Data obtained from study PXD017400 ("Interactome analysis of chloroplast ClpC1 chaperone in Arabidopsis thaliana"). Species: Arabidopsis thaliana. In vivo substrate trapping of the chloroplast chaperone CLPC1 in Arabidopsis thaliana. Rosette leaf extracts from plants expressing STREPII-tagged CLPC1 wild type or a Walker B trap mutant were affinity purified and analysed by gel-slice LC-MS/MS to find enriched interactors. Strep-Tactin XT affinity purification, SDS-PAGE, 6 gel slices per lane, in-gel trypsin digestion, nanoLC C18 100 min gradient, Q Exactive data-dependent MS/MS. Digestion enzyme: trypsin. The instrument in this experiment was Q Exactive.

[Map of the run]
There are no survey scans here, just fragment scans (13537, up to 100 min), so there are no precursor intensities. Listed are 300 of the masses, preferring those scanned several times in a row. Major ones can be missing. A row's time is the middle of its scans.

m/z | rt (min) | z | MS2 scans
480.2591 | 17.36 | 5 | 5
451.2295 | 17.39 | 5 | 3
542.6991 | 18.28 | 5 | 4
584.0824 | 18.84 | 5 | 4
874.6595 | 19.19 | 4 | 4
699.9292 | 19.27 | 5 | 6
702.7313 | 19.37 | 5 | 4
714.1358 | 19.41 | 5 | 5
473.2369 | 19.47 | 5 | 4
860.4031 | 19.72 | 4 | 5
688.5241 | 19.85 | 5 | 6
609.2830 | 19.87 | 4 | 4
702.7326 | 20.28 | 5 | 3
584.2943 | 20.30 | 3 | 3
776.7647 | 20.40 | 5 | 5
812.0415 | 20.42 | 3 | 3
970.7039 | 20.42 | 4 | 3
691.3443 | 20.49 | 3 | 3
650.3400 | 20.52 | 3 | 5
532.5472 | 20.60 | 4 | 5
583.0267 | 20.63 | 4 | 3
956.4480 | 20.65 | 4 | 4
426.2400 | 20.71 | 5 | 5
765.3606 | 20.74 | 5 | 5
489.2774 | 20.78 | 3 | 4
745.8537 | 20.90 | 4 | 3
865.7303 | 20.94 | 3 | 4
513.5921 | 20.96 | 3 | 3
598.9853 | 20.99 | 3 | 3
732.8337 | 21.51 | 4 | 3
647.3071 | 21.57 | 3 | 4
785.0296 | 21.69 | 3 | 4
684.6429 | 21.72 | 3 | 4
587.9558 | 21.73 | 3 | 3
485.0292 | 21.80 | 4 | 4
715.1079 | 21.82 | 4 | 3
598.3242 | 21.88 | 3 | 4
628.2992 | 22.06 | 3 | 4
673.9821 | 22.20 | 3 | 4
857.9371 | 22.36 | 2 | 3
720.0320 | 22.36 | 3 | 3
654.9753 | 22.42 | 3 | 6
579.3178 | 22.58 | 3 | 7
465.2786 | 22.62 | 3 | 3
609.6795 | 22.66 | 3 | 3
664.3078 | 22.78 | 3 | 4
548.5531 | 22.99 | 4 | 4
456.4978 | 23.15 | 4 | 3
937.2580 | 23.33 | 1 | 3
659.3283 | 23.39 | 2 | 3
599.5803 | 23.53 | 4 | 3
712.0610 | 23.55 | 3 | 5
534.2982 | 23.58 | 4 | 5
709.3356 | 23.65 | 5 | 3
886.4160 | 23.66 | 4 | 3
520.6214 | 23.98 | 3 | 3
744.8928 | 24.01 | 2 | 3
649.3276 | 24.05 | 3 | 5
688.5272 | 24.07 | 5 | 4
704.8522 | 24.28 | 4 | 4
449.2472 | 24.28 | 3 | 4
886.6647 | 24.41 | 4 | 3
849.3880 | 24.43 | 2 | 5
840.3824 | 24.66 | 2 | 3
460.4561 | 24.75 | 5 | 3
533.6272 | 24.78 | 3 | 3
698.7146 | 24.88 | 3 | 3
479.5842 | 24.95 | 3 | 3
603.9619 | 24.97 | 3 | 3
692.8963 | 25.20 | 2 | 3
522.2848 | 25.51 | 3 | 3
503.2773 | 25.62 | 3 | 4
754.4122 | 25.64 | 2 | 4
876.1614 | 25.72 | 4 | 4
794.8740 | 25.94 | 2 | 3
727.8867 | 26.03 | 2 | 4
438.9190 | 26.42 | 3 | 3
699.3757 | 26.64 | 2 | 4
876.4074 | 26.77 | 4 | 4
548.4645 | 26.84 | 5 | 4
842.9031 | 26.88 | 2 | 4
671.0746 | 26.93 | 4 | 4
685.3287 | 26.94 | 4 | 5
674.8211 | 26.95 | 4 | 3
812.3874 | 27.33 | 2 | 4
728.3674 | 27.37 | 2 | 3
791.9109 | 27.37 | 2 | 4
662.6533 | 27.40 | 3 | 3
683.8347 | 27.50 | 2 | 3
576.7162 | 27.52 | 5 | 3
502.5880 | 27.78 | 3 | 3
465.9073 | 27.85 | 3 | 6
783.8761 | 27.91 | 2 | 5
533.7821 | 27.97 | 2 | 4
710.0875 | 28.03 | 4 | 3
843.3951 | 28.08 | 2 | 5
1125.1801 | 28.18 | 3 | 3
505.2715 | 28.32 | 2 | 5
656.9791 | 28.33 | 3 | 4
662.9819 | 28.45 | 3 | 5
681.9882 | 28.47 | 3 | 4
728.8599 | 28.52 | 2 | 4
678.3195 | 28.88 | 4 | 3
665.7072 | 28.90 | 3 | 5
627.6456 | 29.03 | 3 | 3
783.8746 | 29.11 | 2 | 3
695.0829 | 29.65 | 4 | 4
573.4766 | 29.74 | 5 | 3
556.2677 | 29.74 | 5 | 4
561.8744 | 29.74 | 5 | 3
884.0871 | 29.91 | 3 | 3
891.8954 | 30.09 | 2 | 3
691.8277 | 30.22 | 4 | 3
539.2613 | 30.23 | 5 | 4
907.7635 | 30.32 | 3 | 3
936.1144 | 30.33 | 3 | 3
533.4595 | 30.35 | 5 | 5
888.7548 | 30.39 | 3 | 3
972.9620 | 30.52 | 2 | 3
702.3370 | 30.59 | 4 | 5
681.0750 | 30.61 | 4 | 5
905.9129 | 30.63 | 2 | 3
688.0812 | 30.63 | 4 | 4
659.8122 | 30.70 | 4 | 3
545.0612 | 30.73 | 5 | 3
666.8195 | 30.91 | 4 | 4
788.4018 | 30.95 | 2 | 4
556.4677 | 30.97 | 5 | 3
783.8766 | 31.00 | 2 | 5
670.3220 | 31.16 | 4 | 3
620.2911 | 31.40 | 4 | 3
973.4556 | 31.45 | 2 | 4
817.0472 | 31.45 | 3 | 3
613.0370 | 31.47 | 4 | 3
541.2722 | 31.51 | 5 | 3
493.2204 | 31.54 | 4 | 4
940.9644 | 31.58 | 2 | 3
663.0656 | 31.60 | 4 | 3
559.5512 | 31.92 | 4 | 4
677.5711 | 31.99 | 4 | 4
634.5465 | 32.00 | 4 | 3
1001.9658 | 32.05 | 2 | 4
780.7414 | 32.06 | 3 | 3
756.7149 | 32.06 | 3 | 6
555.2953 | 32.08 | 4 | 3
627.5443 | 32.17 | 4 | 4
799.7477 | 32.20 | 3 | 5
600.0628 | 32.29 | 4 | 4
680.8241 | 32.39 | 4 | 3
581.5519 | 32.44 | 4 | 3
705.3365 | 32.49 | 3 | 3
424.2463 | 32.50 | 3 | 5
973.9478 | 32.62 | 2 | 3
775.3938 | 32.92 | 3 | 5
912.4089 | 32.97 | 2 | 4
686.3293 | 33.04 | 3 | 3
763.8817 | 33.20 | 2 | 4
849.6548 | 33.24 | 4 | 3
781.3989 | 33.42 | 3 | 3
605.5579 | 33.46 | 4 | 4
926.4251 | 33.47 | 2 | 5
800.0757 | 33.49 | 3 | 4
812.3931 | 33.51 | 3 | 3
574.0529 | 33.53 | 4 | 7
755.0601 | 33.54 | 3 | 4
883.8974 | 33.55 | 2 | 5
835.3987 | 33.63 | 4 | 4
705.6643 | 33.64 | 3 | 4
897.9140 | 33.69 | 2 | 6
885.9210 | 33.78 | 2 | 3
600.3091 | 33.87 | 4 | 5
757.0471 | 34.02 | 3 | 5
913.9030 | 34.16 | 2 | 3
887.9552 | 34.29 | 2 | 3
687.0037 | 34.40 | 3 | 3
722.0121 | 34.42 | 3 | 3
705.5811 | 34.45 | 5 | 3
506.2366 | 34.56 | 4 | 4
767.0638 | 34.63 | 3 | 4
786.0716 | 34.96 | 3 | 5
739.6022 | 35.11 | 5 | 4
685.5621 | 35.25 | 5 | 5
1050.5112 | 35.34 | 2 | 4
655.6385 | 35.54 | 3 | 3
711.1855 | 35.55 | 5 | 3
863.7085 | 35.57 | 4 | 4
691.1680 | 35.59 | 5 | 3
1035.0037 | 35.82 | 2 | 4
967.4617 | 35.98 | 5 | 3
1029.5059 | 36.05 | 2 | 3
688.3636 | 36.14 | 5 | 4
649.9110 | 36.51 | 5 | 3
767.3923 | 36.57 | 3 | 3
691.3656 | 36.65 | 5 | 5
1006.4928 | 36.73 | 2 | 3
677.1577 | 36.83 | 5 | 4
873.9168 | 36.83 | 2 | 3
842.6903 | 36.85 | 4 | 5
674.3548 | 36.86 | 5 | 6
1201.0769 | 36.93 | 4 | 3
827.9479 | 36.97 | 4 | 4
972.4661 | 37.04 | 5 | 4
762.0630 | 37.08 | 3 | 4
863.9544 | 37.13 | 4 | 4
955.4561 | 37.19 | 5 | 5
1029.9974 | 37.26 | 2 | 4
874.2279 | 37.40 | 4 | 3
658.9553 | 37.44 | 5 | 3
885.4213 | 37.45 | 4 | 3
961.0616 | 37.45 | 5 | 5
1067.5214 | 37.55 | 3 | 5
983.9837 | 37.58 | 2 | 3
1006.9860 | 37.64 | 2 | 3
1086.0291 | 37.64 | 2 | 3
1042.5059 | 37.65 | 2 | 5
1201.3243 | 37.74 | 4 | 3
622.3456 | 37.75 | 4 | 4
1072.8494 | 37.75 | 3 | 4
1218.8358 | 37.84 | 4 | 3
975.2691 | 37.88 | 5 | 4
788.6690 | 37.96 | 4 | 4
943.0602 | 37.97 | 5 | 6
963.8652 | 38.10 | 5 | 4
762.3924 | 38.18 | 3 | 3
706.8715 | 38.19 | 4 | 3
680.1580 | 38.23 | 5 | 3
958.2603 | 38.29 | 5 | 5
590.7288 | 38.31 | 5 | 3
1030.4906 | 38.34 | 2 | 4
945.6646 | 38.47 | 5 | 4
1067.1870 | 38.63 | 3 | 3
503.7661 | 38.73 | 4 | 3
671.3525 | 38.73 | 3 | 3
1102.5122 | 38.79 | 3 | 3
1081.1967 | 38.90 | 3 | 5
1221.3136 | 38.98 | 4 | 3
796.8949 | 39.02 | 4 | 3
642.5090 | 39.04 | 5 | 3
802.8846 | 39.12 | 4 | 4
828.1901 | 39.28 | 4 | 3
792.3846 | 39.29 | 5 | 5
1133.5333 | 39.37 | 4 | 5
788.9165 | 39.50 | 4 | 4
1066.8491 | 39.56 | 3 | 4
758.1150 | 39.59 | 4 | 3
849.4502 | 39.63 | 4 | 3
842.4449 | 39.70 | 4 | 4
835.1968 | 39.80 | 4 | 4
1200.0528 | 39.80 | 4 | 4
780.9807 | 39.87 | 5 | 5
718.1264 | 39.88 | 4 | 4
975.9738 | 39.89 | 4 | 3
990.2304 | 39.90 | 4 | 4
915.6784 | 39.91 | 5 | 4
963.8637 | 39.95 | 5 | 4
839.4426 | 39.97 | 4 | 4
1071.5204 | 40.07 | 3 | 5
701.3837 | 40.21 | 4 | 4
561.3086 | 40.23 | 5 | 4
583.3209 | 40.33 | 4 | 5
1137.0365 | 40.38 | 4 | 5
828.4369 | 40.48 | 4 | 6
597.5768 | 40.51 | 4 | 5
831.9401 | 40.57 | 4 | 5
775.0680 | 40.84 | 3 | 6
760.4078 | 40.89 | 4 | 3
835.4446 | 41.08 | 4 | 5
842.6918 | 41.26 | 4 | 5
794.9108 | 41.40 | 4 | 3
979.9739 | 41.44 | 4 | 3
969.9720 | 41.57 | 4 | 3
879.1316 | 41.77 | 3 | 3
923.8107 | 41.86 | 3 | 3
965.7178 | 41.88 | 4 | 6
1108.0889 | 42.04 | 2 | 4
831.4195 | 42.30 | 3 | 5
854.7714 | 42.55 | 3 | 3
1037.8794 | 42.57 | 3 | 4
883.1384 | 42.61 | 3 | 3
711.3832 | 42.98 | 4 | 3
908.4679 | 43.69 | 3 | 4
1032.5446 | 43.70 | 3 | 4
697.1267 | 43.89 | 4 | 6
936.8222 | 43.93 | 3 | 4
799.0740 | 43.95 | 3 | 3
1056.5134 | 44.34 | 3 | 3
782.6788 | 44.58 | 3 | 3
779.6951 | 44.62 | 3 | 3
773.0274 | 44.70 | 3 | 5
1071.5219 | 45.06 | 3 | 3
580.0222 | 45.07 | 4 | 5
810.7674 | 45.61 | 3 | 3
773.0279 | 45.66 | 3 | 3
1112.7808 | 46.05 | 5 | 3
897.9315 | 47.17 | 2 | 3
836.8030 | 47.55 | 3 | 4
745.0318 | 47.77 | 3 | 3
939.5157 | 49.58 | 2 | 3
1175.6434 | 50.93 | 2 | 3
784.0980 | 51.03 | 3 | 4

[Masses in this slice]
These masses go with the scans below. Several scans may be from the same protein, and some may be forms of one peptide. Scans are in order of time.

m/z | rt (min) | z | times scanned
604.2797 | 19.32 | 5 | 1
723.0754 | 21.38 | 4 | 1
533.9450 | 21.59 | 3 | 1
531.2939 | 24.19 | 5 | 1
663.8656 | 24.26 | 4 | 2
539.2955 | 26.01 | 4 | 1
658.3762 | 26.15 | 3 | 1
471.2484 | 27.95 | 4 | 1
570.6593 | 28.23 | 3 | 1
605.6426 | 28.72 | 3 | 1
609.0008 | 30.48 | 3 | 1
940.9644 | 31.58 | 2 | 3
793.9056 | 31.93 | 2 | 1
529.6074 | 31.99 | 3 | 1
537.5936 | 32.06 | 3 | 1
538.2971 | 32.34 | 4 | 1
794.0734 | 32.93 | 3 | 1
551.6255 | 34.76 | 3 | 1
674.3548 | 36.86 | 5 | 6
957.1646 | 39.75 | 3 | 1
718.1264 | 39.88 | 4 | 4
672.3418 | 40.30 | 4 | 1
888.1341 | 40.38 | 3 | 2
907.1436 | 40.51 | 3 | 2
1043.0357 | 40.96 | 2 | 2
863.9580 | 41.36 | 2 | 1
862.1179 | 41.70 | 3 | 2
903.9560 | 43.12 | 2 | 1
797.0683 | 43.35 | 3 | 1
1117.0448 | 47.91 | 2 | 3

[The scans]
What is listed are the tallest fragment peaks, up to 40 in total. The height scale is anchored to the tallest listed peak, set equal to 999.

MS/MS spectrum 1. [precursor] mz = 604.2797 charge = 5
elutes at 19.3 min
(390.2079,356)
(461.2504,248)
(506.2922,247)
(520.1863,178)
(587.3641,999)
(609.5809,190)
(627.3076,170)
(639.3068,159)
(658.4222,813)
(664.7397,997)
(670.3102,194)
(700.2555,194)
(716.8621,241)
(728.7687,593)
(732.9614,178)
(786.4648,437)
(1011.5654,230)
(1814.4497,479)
Proposed peptides:
1. [+42.0106]-SDDEHHFESSDAGASKTYPQQAGNIRK | 0.90
From: Eukaryotic translation initiation factor 5A-3 (ELF5A-3, Q9C505)
Annotated peaks: y5 (587.36), y7 (786.46), y9 (1011.57), y9^2 (506.29), b8^2 (520.19), b11^2 (664.74), b12^2 (700.26), b13^2 (728.77)

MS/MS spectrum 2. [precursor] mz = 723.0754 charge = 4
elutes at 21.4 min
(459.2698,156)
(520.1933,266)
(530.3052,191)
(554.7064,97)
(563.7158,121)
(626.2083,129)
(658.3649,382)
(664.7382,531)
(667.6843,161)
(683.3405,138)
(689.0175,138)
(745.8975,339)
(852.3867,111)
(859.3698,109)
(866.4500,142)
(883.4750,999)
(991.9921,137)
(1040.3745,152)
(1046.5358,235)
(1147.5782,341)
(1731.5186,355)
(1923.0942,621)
Compared with scan 1, this peptide measures about 128.09 Da lighter. Recurring here: that scan's b8^2 and b11^2. Shifted by that mass: that scan's y5 to 459.27 (y4 here), y7 to 658.36 (y6 here), y9 to 883.48 (y8 here).
Proposed peptides:
1. [+42.0106]-SDDEHHFESSDAGASKTYPQQAGNIR | 0.90
From: Eukaryotic translation initiation factor 5A-3 (ELF5A-3, Q9C505)
Annotated peaks: y4 (459.27), y5 (530.31), y6 (658.36), y8 (883.48), y9 (1046.54), y10 (1147.58), y14^2 (745.90), b5 (626.21), b8^2 (520.19), b9^2 (563.72), b11^2 (664.74), y8-NH3 (866.45), b9-H2O^2 (554.71)

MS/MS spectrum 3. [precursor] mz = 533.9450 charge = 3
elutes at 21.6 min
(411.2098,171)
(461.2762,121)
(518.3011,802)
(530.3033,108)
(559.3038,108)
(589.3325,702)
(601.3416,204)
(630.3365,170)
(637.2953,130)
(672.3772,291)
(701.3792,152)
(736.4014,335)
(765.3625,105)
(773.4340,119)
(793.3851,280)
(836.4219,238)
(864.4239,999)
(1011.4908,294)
Proposed peptides:
1. VSSHPEVGAFAGGVSAK | 0.90
From: UV-B-induced protein At3g17800, chloroplastic (At3g17800, Q9LVJ0)
Annotated peaks: y5 (461.28), y6 (518.30), y7 (589.33), y8 (736.40), b6 (637.30), b8 (793.39), b9 (864.42), b10 (1011.49)

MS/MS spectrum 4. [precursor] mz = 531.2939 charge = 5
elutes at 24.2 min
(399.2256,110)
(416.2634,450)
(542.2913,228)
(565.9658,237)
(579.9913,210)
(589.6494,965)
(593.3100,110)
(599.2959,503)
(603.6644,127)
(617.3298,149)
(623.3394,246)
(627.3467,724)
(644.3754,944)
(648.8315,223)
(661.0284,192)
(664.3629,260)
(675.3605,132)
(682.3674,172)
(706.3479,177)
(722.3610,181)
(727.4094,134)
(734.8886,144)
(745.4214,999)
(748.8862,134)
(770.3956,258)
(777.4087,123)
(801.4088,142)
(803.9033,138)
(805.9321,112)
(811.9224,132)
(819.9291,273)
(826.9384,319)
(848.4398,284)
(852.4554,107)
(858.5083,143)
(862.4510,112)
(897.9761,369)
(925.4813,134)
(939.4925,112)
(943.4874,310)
Proposed peptides:
1. AAGVEKGSKDPQQDKVGVITIDQLR | 0.90
From: Large ribosomal subunit protein uL11c (RPL11, Q9MAP3)
Annotated peaks: y3 (416.26), y5 (644.38), y6 (745.42), y7 (858.51), b10 (943.49), b13^2 (648.83), b14^2 (706.35), b15^2 (770.40), b16^2 (819.93), b17^2 (848.44), b17^3 (565.97), b18^2 (897.98), y5-NH3 (627.35), y6-H2O (727.41), b10-H2O (925.48)

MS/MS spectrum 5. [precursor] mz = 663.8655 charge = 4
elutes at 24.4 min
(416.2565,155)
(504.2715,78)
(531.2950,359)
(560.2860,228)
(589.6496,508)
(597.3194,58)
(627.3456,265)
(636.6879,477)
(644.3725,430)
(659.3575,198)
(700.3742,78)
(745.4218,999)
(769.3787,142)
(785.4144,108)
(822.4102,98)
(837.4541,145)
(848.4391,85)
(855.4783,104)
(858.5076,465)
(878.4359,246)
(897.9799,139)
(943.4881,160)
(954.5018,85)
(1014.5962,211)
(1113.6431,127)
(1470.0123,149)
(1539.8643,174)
The same neutral mass as scan 4, in a different charge state and at about the same time. Shared peaks include scan 4's b10, b17^2, b18^2, y3, y5, y6 and y7.
Proposed peptides:
1. AAGVEKGSKDPQQDKVGVITIDQLR | 0.99
From: Large ribosomal subunit protein uL11c (RPL11, Q9MAP3)
Annotated peaks: y3 (416.26), y4 (531.30), y5 (644.37), y6 (745.42), y7 (858.51), y9 (1014.60), y10 (1113.64), y15^2 (855.48), y21^3 (785.41), y23^3 (837.45), b8 (700.37), b10 (943.49), b17^2 (848.44), b18^2 (897.98), b19^2 (954.50), b19^3 (636.69), y5-NH3 (627.35), precursor-H2O^4 (659.36)

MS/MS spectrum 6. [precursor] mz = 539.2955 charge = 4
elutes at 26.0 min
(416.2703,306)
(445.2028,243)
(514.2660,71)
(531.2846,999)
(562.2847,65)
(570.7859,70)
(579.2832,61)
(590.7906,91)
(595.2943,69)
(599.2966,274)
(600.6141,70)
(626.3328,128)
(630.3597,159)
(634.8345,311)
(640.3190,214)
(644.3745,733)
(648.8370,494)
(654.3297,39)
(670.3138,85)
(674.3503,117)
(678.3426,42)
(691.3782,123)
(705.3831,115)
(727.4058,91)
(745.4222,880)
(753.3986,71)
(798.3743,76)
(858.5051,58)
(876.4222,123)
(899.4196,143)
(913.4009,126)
Proposed peptides:
1. GSK[+57.0215]DPQQDKVGVITIDQLR | 0.40
2. [+57.0215]-GSKDPQQDKVGVITIDQLR | 0.20
3. GSKD[+57.0215]PQQDKVGVITIDQLR | 0.10
4. other | 0.30
From: Large ribosomal subunit protein uL11c (RPL11, Q9MAP3), if the peptide is right
Annotated peaks under the best match: y4 (531.28), y5 (644.37), y6 (745.42), y7 (858.51), b4 (445.20), b6 (670.31), b7 (798.37), b8 (913.40), b10^2 (570.79), b11^2 (599.30), b12^2 (648.84), b13^2 (705.38), y4-NH3 (514.27), y6-H2O (727.41), b11-NH3^2 (590.79), b12-NH3^2 (640.32)

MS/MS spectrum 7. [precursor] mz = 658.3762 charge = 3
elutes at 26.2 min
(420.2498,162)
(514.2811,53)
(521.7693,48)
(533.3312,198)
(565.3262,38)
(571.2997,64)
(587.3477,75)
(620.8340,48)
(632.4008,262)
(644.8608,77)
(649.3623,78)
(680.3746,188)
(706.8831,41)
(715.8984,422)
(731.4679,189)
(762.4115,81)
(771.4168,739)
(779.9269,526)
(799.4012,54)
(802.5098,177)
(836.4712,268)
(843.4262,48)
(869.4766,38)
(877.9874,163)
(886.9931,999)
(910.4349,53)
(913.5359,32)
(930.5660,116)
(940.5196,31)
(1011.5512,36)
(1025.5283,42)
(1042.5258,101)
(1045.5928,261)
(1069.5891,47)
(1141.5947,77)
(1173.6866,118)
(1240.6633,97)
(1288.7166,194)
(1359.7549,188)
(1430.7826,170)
Proposed peptides:
1. TVTIQAADKDQAVVLATTK | 0.90
From: Large ribosomal subunit protein eL28z (RPL28A, O82204)
Annotated peaks: y4 (420.25), y5 (533.33), y6 (632.40), y7 (731.47), y8 (802.51), y9 (930.57), y10 (1045.59), y11 (1173.69), y11^2 (587.35), y12 (1288.72), y12^2 (644.86), y13 (1359.75), y13^2 (680.37), y14 (1430.78), y14^2 (715.90), y15^2 (779.93), y16^2 (836.47), y17^2 (886.99), y9-NH3 (913.54), y15-NH3^2 (771.42), y17-H2O^2 (877.99), b10-H2O (1025.53)

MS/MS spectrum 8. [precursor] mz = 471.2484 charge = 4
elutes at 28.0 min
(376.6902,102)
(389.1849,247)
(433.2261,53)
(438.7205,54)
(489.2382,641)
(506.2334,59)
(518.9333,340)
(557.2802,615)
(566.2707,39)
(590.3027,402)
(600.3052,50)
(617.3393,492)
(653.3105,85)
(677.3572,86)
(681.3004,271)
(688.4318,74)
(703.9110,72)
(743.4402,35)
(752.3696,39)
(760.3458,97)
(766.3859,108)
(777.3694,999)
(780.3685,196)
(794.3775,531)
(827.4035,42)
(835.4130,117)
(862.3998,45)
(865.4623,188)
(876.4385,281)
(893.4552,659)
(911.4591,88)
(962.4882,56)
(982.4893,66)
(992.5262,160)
Proposed peptides:
1. LVDDRFFLVC[+57.0215]KGQER | 0.99
From: hypothetical protein (At1g75460, A0A178W5M9)
Annotated peaks: y4 (489.24), y5 (617.34), y6 (777.37), y6^2 (389.18), y7 (876.44), y7^2 (438.72), y12^3 (518.93), y13^2 (835.41), y13^3 (557.28), y14^3 (590.30), b7 (893.46), y5-NH3 (600.31), y6-NH3 (760.35), a7 (865.46), internal-DRFF (566.27)

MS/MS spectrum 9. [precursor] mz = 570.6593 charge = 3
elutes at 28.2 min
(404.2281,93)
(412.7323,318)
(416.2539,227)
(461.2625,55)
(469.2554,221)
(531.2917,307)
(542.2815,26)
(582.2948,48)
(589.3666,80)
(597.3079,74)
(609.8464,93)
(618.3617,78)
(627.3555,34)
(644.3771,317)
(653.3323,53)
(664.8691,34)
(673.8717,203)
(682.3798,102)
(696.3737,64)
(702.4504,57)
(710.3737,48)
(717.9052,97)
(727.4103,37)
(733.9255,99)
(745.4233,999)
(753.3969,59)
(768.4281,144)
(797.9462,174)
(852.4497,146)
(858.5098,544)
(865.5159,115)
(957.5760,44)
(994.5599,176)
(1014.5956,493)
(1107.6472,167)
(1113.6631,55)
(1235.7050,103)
Compared with scan 5, the neutral mass is about 942.48 Da lighter. Recurring here: scan 5's y4, y5, y6, y7, y9 and y10.
Proposed peptides:
1. PQQDKVGVITIDQLR | 0.99
From: Large ribosomal subunit protein uL11c (RPL11, Q9MAP3)
Annotated peaks: y4 (531.29), y5 (644.38), y6 (745.42), y7 (858.51), y8 (957.58), y9 (1014.60), y10 (1113.66), b5 (597.31), b6 (696.37), b7 (753.40), b8 (852.45), b14^2 (768.43), y5-NH3 (627.36), y6-H2O (727.41), y13-H2O^2 (733.93), y14-H2O^2 (797.95)

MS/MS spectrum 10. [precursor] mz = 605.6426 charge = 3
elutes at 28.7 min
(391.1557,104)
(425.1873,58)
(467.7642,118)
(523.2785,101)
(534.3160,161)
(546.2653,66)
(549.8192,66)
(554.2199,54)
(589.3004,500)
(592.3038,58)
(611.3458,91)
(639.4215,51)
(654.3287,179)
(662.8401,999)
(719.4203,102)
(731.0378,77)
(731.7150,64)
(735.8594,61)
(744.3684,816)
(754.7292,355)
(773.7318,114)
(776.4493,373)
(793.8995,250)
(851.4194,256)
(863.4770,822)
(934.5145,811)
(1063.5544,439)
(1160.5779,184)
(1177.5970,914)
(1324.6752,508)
Proposed peptides:
1. IDVYFNEASGGKYVPR | 0.99
From: Tubulin beta-4 chain (TUBB4, P24636)
Annotated peaks: y6 (719.42), y7 (776.45), y8 (863.48), y9 (934.51), y9^2 (467.76), y10 (1063.55), y11 (1177.60), y11^2 (589.30), y12 (1324.68), y12^2 (662.84), y13^2 (744.37), y14^2 (793.90), y15^2 (851.42), y10-H2O^2 (523.28), y11-NH3 (1160.58), y12-NH3^2 (654.33), y13-NH3^2 (735.86), internal-YFN (425.19)

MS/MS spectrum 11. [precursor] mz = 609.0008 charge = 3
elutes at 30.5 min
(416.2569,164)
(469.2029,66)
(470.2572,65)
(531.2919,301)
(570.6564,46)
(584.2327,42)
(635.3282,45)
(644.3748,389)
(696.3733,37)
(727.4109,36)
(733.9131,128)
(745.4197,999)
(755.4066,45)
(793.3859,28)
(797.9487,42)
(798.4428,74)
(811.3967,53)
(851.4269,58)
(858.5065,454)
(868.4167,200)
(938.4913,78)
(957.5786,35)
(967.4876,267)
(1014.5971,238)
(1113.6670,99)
Against scan 9, this peptide measures about 115.02 Da heavier. Recurring here: that scan's y4, y5, y6, y7, y8, y9 and y10. Moved by the same mass: that scan's b6 to 811.40 (b7 here), b7 to 868.42 (b8 here), b8 to 967.49 (b9 here).
Proposed peptides:
1. DPQQDKVGVITIDQLR | 0.99
From: Large ribosomal subunit protein uL11c (RPL11, Q9MAP3)
Annotated peaks: y4 (531.29), y5 (644.37), y6 (745.42), y7 (858.51), y8 (957.58), y9 (1014.60), y10 (1113.67), y15^3 (570.66), b4 (469.20), b5 (584.23), b7 (811.40), b8 (868.42), b9 (967.49), y6-H2O (727.41), y14-H2O^2 (797.95), y14-NH3^2 (798.44), b7-H2O (793.39), internal-PQQDKV (696.37)

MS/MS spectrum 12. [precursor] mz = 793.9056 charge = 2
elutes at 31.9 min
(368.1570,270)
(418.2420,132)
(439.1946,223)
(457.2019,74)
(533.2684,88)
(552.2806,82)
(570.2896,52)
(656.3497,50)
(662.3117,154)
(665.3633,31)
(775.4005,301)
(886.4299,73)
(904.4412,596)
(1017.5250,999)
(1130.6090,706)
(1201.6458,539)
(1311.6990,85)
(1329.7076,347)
Proposed peptides:
1. EQQALLELEDTAAR | 0.99
From: hypothetical protein (At1g75460, A0A178W5M9)
Annotated peaks: y4 (418.24), y5 (533.27), y6 (662.31), y7 (775.40), y8 (904.44), y9 (1017.53), y10 (1130.61), y11 (1201.65), y12 (1329.71), b4 (457.20), b5 (570.29), y8-H2O (886.43), y12-H2O (1311.70), y12-H2O^2 (656.35), b3-H2O (368.16), b4-H2O (439.19), b5-H2O (552.28)

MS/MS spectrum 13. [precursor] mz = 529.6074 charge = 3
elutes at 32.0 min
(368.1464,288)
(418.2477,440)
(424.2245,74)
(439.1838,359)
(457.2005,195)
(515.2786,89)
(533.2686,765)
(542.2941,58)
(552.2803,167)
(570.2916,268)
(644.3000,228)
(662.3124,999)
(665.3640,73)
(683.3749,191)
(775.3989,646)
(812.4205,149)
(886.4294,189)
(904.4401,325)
The same neutral mass as scan 12, at another charge and at about the same time. Recurring here: scan 12's b4, b5, y4, y5, y6, y7 and y8.
Proposed peptides:
1. EQQALLELEDTAAR | 0.99
From: hypothetical protein (At1g75460, A0A178W5M9)
Annotated peaks: y4 (418.25), y5 (533.27), y6 (662.31), y7 (775.40), y8 (904.44), y12^2 (665.36), b4 (457.20), b5 (570.29), b6 (683.37), b7 (812.42), y6-H2O (644.30), y8-H2O (886.43), b5-H2O (552.28), a5 (542.29)

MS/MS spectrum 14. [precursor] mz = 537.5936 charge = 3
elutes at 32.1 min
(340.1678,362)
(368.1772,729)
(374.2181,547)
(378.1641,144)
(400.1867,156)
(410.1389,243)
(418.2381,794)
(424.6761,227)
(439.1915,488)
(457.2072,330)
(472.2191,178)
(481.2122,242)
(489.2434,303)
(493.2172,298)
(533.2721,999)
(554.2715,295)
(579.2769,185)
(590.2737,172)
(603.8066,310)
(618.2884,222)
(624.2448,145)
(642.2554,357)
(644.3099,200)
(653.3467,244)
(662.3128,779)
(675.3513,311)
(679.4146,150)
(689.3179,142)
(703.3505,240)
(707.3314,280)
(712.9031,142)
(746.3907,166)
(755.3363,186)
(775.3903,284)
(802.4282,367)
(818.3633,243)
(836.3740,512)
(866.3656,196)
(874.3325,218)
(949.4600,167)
Proposed peptides:
1. EQQALLELEDTAAR with an aluminium ion in place of three protons (+23.958 Da); the site is not settled | 0.40
2. other | 0.60
From: hypothetical protein (At1g75460, A0A178W5M9), if the peptide is right
Annotated peaks: y4 (418.24), y5 (533.27), y6 (662.31), y7 (775.39), b4 (457.21), b7 (836.37), b8 (949.46), y6-H2O (644.31), b4-H2O (439.19), b7-H2O (818.36)

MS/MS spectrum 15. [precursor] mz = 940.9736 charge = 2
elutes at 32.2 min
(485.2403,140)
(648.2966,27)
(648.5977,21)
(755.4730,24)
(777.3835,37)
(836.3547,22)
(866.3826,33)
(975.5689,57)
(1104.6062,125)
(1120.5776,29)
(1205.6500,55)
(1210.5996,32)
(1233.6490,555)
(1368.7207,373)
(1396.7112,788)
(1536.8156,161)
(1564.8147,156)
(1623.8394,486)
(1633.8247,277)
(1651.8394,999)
Proposed peptides:
1. IRITGITGYEEYPASPN | 0.90
From: Large ribosomal subunit protein bL21c (RPL21, P51412)
Annotated peaks: y5 (485.24), y6 (648.30), b7 (755.47), b9 (975.57), b10 (1104.61), b11 (1233.65), b12 (1396.71), b14 (1564.81), b15 (1651.84), b15-H2O (1633.82), a11 (1205.65), a12 (1368.72), a14 (1536.82), a15 (1623.84)

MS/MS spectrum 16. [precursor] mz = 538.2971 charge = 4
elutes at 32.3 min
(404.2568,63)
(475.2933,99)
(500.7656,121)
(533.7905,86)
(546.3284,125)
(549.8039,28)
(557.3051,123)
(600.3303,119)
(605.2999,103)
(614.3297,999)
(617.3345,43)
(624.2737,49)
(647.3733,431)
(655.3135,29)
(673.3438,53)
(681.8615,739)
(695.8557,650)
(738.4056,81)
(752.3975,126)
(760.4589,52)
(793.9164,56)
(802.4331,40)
Proposed peptides:
1. ERETLRNTLNYLTAASAVK | 0.90
From: hypothetical protein (At1g75460, A0A178W5M9)
Annotated peaks: y4 (404.26), y5 (475.29), y6 (546.33), y7 (647.37), y8 (760.46), b8^2 (500.77), b9^2 (557.31), b10^2 (614.33), b11^2 (695.86), b12^2 (752.40), y12-H2O^2 (617.33), b13-H2O^2 (793.92), precursor-H2O^4 (533.79)

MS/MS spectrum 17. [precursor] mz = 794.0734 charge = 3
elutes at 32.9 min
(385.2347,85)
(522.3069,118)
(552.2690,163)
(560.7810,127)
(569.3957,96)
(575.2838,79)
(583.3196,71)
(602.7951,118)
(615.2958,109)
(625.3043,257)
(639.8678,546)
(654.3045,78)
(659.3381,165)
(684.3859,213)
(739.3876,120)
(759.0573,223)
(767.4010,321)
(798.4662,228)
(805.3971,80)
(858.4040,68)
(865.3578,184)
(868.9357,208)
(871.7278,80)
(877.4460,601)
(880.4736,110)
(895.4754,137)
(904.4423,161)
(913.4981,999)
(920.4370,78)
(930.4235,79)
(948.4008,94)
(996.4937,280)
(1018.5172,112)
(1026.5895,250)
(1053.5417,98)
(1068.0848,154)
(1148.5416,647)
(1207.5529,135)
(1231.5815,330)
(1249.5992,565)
Proposed peptides: unassigned

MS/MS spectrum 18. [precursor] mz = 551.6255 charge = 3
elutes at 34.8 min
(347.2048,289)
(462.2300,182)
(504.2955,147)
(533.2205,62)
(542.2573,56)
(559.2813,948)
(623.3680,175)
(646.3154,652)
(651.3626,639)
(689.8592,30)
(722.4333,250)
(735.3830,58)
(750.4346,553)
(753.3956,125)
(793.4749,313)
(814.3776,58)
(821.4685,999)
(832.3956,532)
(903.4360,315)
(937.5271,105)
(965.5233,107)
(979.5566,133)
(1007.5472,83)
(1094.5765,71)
Proposed peptides:
1. SRIFFVAWSPDTAR | 0.99
From: Actin-depolymerizing factor 3 (ADF3, Q9ZSK4)
Annotated peaks: y3 (347.20), y4 (462.23), y5 (559.28), y6 (646.32), y7 (832.40), y8 (903.44), b4 (504.30), b5 (651.36), b6 (750.43), b7 (821.47), b8 (1007.55), b9 (1094.58), y5-NH3 (542.26), y7-H2O (814.38), a5 (623.37), a6 (722.43), a7 (793.47), a8 (979.56)

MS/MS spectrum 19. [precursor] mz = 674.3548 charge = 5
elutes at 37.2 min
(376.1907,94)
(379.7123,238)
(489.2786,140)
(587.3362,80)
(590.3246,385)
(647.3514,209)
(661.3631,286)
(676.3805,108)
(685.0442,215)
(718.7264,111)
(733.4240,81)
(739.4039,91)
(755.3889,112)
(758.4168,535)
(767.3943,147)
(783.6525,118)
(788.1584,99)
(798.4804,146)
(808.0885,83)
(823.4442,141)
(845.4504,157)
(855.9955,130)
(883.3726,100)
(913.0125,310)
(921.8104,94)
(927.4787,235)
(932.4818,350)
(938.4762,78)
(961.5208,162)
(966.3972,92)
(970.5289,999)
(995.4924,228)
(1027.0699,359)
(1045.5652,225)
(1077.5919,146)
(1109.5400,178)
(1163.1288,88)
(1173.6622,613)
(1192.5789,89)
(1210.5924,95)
Proposed peptides:
1. IITHPNFNGNTLDNDIM[+15.9949]LIK[+42.0106]LSSPATLNSR | 0.55
2. [+42.0106]-IITHPNFNGNTLDNDIM[+15.9949]LIKLSSPATLNSR | 0.35
From: Trypsin (P00761, Sus scrofa), a common contaminant
Annotated peaks under the best match: y3 (376.19), y4 (489.28), y5 (590.32), y6 (661.36), y7 (758.42), y7^2 (379.71), y8 (845.45), y9 (932.48), y10 (1045.57), b6 (676.38), b7 (823.44), b11-NH3 (1192.58)

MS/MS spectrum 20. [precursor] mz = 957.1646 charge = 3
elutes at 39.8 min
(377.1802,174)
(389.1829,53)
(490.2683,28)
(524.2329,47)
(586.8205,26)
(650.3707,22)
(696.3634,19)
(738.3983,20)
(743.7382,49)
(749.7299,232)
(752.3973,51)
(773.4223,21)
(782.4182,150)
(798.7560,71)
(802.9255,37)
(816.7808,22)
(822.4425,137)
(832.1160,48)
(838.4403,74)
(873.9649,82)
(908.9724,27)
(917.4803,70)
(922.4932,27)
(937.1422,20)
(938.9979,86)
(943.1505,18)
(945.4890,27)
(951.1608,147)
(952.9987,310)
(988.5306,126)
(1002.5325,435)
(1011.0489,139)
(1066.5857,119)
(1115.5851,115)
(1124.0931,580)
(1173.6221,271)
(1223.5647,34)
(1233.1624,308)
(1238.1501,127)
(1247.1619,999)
Proposed peptides:
1. ERETLRNTLNYLTAASAVKDVFPSSS | 0.90
From: hypothetical protein (At1g75460, A0A178W5M9)
Annotated peaks: y5 (524.23), b12^2 (752.40), b13^2 (802.93), b14^2 (838.44), b15^2 (873.96), b16^2 (917.48), b17^2 (953.00), b18^2 (1002.53), b19^2 (1066.59), b20^2 (1124.09), b21^2 (1173.62), b22^2 (1247.16), b16-NH3^2 (908.97), b20-NH3^2 (1115.59), b22-H2O^2 (1238.15), precursor-H2O^3 (951.16), internal-KDVF (490.27)

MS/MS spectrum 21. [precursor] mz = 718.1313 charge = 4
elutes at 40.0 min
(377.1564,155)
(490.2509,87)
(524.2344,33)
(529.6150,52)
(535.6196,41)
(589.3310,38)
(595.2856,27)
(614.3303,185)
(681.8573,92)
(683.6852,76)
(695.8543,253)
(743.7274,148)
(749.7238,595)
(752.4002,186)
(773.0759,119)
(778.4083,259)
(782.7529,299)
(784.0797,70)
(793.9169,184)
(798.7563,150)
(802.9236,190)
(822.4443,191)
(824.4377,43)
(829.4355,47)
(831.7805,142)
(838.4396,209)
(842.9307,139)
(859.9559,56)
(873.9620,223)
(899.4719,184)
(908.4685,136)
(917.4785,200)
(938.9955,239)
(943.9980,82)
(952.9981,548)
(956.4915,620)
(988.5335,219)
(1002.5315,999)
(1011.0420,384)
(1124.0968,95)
Same neutral mass as scan 20, at another charge and at about the same time. Shared peaks include scan 20's b13^2, b14^2, b15^2, b16^2, b17^2, b18^2, b20^2 and y5.
Proposed peptides:
1. ERETLRNTLNYLTAASAVKDVFPSSS | 0.90
From: hypothetical protein (At1g75460, A0A178W5M9)
Annotated peaks: y5 (524.23), b7 (899.47), b10^2 (614.33), b11^2 (695.85), b12^2 (752.40), b13^2 (802.92), b13^3 (535.62), b14^2 (838.44), b15^2 (873.96), b16^2 (917.48), b17^2 (953.00), b18^2 (1002.53), b20^2 (1124.10), b20^3 (749.72), b21^3 (782.75), b22^3 (831.78), b13-H2O^2 (793.92), b14-H2O^2 (829.44), b16-H2O^2 (908.47), b17-H2O^2 (944.00)

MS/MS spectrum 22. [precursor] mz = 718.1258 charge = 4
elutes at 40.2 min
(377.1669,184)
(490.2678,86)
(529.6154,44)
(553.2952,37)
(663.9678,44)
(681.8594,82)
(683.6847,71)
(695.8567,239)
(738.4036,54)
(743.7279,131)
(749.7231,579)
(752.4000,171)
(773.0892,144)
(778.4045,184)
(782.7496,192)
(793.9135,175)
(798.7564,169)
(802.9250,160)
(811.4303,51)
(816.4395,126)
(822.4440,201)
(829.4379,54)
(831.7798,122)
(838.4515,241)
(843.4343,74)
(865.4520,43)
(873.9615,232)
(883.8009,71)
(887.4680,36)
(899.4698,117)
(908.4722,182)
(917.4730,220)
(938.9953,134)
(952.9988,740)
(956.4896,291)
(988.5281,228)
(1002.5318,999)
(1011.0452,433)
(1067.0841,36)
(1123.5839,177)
The same neutral mass as scan 20, at another charge and at about the same time. Shared peaks include that scan's b12^2, b13^2, b14^2, b15^2, b16^2, b17^2 and b18^2.
Proposed peptides:
1. ERETLRNTLNYLTAASAVKDVFPSSS | 0.90
From: hypothetical protein (At1g75460, A0A178W5M9)
Annotated peaks: y4 (377.17), b7 (899.47), b11^2 (695.86), b12^2 (752.40), b13^2 (802.93), b14^2 (838.45), b15^2 (873.96), b16^2 (917.47), b17^2 (953.00), b18^2 (1002.53), b20^3 (749.72), b21^3 (782.75), b22^3 (831.78), b13-H2O^2 (793.91), b14-H2O^2 (829.44), b15-NH3^2 (865.45), b16-H2O^2 (908.47), internal-KDVF (490.27)

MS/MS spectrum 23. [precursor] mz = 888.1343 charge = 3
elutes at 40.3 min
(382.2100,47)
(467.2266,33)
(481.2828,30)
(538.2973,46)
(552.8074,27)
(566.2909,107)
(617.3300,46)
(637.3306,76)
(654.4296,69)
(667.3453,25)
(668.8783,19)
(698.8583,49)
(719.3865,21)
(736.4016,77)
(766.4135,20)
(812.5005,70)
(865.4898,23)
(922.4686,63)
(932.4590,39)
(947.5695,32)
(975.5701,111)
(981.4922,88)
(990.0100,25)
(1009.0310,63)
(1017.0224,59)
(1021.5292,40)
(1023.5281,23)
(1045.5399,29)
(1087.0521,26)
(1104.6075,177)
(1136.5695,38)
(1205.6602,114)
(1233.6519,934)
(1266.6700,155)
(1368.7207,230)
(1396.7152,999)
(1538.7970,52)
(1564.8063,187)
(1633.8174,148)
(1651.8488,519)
Relative to scan 15, the neutral mass is about 781.45 Da heavier. Shared peaks include scan 15's b9, b10, b11, b12, b14 and b15. Shifted by that mass: scan 15's y5 to 1266.67 (y13 here).
Proposed peptides:
1. IRITGITGYEEYPASPNVAVGEVNL | 0.90
From: Large ribosomal subunit protein bL21c (RPL21, P51412)
Annotated peaks: y13 (1266.67), b6 (654.43), b8 (812.50), b9 (975.57), b10 (1104.61), b10^2 (552.81), b11 (1233.65), b11^2 (617.33), b12 (1396.72), b12^2 (698.86), b14 (1564.81), b15 (1651.85), b19^2 (1017.02), b15-H2O (1633.82), a9 (947.57), a11 (1205.66), a12 (1368.72), internal-PNVA (382.21), internal-PASPN (467.23), internal-PNVAVG (538.30), internal-PASPNV (566.29)

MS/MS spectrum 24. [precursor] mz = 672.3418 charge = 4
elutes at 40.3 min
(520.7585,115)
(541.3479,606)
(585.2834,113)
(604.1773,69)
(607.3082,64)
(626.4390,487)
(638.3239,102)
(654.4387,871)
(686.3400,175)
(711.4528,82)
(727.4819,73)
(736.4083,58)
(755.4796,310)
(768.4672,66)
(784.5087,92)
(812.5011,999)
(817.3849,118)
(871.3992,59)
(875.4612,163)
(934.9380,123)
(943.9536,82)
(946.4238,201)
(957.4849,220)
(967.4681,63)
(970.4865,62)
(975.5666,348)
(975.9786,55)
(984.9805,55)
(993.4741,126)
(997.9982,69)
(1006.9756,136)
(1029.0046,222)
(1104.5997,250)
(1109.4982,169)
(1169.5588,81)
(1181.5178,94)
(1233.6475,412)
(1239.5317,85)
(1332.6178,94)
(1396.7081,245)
Proposed peptides: no confident match

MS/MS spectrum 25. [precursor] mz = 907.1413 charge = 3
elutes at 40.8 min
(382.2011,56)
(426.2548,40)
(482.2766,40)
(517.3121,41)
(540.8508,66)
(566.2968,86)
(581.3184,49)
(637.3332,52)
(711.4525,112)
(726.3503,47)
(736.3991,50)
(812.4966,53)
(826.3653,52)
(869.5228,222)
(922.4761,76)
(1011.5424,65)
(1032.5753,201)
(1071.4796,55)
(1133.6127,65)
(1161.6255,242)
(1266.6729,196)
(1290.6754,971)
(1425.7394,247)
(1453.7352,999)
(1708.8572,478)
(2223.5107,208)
Proposed peptides:
1. [+57.0215]-IRITGITGYEEYPASPNVAVGEVNL | 0.40
2. other | 0.60
From: Large ribosomal subunit protein bL21c (RPL21, P51412), if the peptide is right
Annotated peaks: y10 (1011.54), y13 (1266.67), b6 (711.45), b7 (812.50), b8 (869.52), b10 (1161.63), b10^2 (581.32), b11 (1290.68), b12 (1453.74), b15 (1708.86), b8-H2O^2 (426.25), a12 (1425.74), internal-PASPNV (566.30)

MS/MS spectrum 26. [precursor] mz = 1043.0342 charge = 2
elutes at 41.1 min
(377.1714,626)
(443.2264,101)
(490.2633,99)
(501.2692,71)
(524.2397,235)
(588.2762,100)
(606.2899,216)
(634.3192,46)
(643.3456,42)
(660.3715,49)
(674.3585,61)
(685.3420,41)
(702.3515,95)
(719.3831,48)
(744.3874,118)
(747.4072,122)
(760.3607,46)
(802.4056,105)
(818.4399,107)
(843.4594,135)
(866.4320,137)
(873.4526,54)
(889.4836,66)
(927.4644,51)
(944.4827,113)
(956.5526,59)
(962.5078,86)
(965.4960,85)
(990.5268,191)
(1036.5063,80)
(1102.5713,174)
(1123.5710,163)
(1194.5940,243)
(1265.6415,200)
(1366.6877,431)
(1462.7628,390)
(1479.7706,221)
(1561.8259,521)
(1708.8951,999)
Proposed peptides:
1. NTLNYLTAASAVKDVFPSSS | 0.99
From: hypothetical protein (At1g75460, A0A178W5M9)
Annotated peaks: y4 (377.17), y5 (524.24), y8 (866.43), y9 (965.50), y11 (1123.57), y12 (1194.59), y13 (1265.64), y14 (1366.69), y15 (1479.77), b4 (443.23), b5 (606.29), b6 (719.38), b9 (962.51), b13^2 (674.36), b14 (1462.76), b15 (1561.83), b16 (1708.90), b19^2 (990.53), b5-H2O (588.28), b6-NH3 (702.35), b7-H2O (802.41), b8-H2O (873.45), b9-H2O (944.48), b11-H2O (1102.57)

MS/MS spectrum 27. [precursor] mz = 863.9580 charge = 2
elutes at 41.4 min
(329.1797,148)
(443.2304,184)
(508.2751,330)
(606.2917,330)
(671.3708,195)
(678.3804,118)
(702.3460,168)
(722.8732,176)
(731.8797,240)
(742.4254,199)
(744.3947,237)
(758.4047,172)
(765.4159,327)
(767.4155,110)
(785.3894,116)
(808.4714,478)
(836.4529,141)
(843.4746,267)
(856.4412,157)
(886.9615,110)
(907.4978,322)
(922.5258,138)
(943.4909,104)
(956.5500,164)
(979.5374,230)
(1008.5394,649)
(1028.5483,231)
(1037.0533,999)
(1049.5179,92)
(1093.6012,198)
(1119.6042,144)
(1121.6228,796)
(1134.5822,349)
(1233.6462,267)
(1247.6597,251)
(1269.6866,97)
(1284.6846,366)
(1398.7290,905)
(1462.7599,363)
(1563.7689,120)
Compared with scan 26, this peptide measures about 358.15 Da lighter. Recurring here: scan 26's b4, b5 and b14. Moved by the same mass: that scan's y8 to 508.28 (y4 here), y11 to 765.42 (y7 here), y12 to 836.45 (y8 here), y13 to 907.50 (y9 here), y14 to 1008.54 (y10 here).
Proposed peptides:
1. NTLNYLTAASAVKDVF | 0.99
From: hypothetical protein (At1g75460, A0A178W5M9)
Annotated peaks: y4 (508.28), y6 (678.38), y7 (765.42), y8 (836.45), y9 (907.50), y10 (1008.54), y11 (1121.62), y12 (1284.68), y13 (1398.73), b3 (329.18), b4 (443.23), b5 (606.29), b10 (1049.52), b14 (1462.76), b14^2 (731.88), b6-NH3 (702.35), b14-H2O^2 (722.87)

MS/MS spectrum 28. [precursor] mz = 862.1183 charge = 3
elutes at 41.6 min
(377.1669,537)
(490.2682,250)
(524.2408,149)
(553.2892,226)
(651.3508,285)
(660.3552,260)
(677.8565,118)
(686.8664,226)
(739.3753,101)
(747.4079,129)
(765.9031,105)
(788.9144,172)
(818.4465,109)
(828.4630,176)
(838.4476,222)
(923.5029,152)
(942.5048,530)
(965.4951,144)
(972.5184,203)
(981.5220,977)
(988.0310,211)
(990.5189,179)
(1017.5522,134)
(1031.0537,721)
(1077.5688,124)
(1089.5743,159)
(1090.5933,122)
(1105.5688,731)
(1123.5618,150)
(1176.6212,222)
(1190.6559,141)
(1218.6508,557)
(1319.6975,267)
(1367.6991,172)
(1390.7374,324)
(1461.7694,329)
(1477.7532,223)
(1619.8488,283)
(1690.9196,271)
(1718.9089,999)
Compared with scan 20, this peptide measures about 285.14 Da lighter. The peaks in common include scan 20's y5. Moved by the same mass, divided by the ion's charge: that scan's b13^2 to 660.36 (b11^2 here), b20^2 to 981.52 (b18^2 here), b21^2 to 1031.05 (b19^2 here).
Proposed peptides:
1. ETLRNTLNYLTAASAVKDVFPSSS | 0.99
From: hypothetical protein (At1g75460, A0A178W5M9)
Annotated peaks: y4 (377.17), y5 (524.24), y9 (965.50), y11 (1123.56), b7 (828.46), b8 (942.50), b9 (1105.57), b9^2 (553.29), b10 (1218.65), b11 (1319.70), b11^2 (660.36), b12 (1390.74), b13 (1461.77), b15 (1619.85), b16 (1718.91), b18^2 (981.52), b19^2 (1031.05), b11-H2O^2 (651.35), b12-H2O^2 (686.87), b14-H2O^2 (765.90), b18-H2O^2 (972.52), a9 (1077.57), a10 (1190.66), a16 (1690.92), internal-KDVF (490.27)

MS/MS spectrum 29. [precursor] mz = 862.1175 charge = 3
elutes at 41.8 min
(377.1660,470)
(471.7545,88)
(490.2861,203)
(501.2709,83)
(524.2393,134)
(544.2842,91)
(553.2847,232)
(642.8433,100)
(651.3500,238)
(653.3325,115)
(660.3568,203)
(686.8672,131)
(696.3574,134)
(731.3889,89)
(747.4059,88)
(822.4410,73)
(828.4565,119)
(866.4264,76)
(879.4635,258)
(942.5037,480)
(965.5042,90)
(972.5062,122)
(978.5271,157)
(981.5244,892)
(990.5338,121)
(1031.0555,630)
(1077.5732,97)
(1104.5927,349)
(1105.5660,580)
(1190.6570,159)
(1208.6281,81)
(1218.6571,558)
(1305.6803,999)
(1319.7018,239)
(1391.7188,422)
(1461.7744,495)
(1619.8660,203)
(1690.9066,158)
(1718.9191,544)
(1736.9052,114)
The same precursor as scan 28 and at about the same time. Shared peaks include that scan's b13, b15, b16, b18^2, b19^2, y4, y5 and y9.
Proposed peptides:
1. ETLRNTLNYLTAASAVKDVFPSSS | 0.90
From: hypothetical protein (At1g75460, A0A178W5M9)
Annotated peaks: y4 (377.17), y5 (524.24), y8 (866.43), y9 (965.50), b7 (828.46), b8 (942.50), b8^2 (471.75), b9 (1105.57), b9^2 (553.28), b10 (1218.66), b11 (1319.70), b11^2 (660.36), b13 (1461.77), b13^2 (731.39), b15 (1619.87), b16 (1718.92), b18^2 (981.52), b19^2 (1031.06), b20^2 (1104.59), b9-H2O^2 (544.28), b11-H2O^2 (651.35), b12-H2O^2 (686.87), b18-H2O^2 (972.51), a9 (1077.57), a10 (1190.66)

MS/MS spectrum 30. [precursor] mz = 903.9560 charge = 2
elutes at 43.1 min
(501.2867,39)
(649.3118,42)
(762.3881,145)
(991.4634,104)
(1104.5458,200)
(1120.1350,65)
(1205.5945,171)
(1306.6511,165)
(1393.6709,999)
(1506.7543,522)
Proposed peptides:
1. NSVISTTLNDLSNWSR | 0.99
From: NAD(P)H-quinone oxidoreductase subunit K, chloroplastic (ndhK, P56756)
Annotated peaks: y5 (649.31), y6 (762.39), y8 (991.46), y9 (1104.55), y10 (1205.59), y11 (1306.65), y12 (1393.67), y13 (1506.75)

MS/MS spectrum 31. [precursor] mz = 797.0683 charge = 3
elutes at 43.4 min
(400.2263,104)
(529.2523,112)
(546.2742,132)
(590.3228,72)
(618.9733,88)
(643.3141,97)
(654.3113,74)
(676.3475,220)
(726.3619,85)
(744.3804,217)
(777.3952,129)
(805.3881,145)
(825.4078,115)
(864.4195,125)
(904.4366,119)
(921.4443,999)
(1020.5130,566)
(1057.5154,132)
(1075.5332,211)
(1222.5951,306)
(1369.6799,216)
Proposed peptides:
1. RNQFPTPFSFFVGSTFEGAPR | 0.99
From: hypothetical protein (At1g75460, A0A178W5M9)
Annotated peaks: y4 (400.23), y6 (676.35), y7 (777.40), y8 (864.42), y9 (921.44), y10 (1020.51), b4 (546.27), b6 (744.38), b9 (1075.53), b10 (1222.60), b11 (1369.68), b4-NH3 (529.25), b6-H2O (726.36), b9-H2O (1057.52)

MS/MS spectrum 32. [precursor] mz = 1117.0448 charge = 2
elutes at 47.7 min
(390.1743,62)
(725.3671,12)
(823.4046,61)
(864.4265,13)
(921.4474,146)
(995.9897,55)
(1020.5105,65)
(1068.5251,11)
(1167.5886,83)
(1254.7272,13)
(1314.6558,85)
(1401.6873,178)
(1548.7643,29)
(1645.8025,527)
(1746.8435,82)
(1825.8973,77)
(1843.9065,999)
Against scan 31, the neutral mass is about 156.11 Da lighter. Shared peaks include that scan's y8, y9 and y10. Shifted by that mass: scan 31's b4 to 390.17 (b3 here).
Proposed peptides:
1. NQFPTPFSFFVGSTFEGAPR | 0.99
From: hypothetical protein (At1g75460, A0A178W5M9)
Annotated peaks: y8 (864.43), y9 (921.45), y10 (1020.51), y11 (1167.59), y12 (1314.66), y13 (1401.69), y14 (1548.76), y15 (1645.80), y15^2 (823.40), y16 (1746.84), y17 (1843.91), y18^2 (995.99), b3 (390.17), y17-H2O (1825.90), internal-PFSFFV (725.37)

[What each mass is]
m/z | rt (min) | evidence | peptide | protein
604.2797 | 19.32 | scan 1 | [+42.0106]-SDDEHHFESSDAGASKTYPQQAGNIRK | ELF5A-3
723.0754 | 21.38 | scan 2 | [+42.0106]-SDDEHHFESSDAGASKTYPQQAGNIR | ELF5A-3
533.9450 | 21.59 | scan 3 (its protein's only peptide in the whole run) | VSSHPEVGAFAGGVSAK | At3g17800 (rests on one peptide)
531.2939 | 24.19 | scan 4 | AAGVEKGSKDPQQDKVGVITIDQLR | RPL11
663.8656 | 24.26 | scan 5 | AAGVEKGSKDPQQDKVGVITIDQLR | RPL11
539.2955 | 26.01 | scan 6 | GSK[+57.0215]DPQQDKVGVITIDQLR (only a guess) | RPL11, if the peptide is right
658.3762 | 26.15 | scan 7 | TVTIQAADKDQAVVLATTK | RPL28A
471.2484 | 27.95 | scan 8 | LVDDRFFLVC[+57.0215]KGQER | hypothetical protein (A0A178W5M9)
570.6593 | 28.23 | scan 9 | PQQDKVGVITIDQLR | RPL11
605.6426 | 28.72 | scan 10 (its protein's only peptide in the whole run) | IDVYFNEASGGKYVPR | TUBB4 (rests on one peptide)
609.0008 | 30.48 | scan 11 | DPQQDKVGVITIDQLR | RPL11
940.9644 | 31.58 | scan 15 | IRITGITGYEEYPASPN | RPL21
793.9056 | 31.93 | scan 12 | EQQALLELEDTAAR | hypothetical protein (A0A178W5M9)
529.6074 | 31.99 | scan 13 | EQQALLELEDTAAR | hypothetical protein (A0A178W5M9)
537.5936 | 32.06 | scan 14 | EQQALLELEDTAAR plus an aluminium ion in place of three protons (+23.958 Da), site not determined (only a guess) | hypothetical protein (A0A178W5M9), if the peptide is right
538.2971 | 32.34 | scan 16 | ERETLRNTLNYLTAASAVK | hypothetical protein (A0A178W5M9)
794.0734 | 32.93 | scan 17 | not assigned | -
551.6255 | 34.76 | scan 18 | SRIFFVAWSPDTAR | ADF3
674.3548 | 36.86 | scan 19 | IITHPNFNGNTLDNDIM[+15.9949]LIK[+42.0106]LSSPATLNSR (site uncertain) | Trypsin (P00761) of Sus scrofa, a contaminant
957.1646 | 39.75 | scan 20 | ERETLRNTLNYLTAASAVKDVFPSSS | hypothetical protein (A0A178W5M9)
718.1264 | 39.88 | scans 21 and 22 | ERETLRNTLNYLTAASAVKDVFPSSS | hypothetical protein (A0A178W5M9)
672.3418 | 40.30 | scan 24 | not assigned | -
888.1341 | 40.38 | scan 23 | IRITGITGYEEYPASPNVAVGEVNL | RPL21
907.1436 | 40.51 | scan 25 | [+57.0215]-IRITGITGYEEYPASPNVAVGEVNL (only a guess) | RPL21, if the peptide is right
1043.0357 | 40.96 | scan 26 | NTLNYLTAASAVKDVFPSSS | hypothetical protein (A0A178W5M9)
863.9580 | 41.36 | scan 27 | NTLNYLTAASAVKDVF | hypothetical protein (A0A178W5M9)
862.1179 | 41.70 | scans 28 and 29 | ETLRNTLNYLTAASAVKDVFPSSS | hypothetical protein (A0A178W5M9)
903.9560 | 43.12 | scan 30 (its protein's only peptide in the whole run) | NSVISTTLNDLSNWSR | ndhK (rests on one peptide)
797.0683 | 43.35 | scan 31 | RNQFPTPFSFFVGSTFEGAPR | hypothetical protein (A0A178W5M9)
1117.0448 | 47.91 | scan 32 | NQFPTPFSFFVGSTFEGAPR | hypothetical protein (A0A178W5M9)

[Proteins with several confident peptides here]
- Scans 1 and 2: 2 peptides of Eukaryotic translation initiation factor 5A-3 (ELF5A-3, Q9C505). These scans cover residues 2-28 of its 158 residues.
- Scans 4, 5, 9 and 11: 3 peptides of Large ribosomal subunit protein uL11c (RPL11, Q9MAP3). These scans cover residues 151-175 of its 222 residues. Scan 6 may belong here too.
- Scans 8, 12, 13, 16, 20, 21, 22, 26, 27, 28, 29, 31 and 32: 9 peptides of hypothetical protein (At1g75460, A0A178W5M9). These scans cover residues 137-151, 215-249 and 253-278 of its 278 residues. Scan 14 may belong here too.
- Scans 15 and 23: 2 peptides of Large ribosomal subunit protein bL21c (RPL21, P51412). These scans cover residues 196-220 of its 220 residues. Scan 25 may belong here too.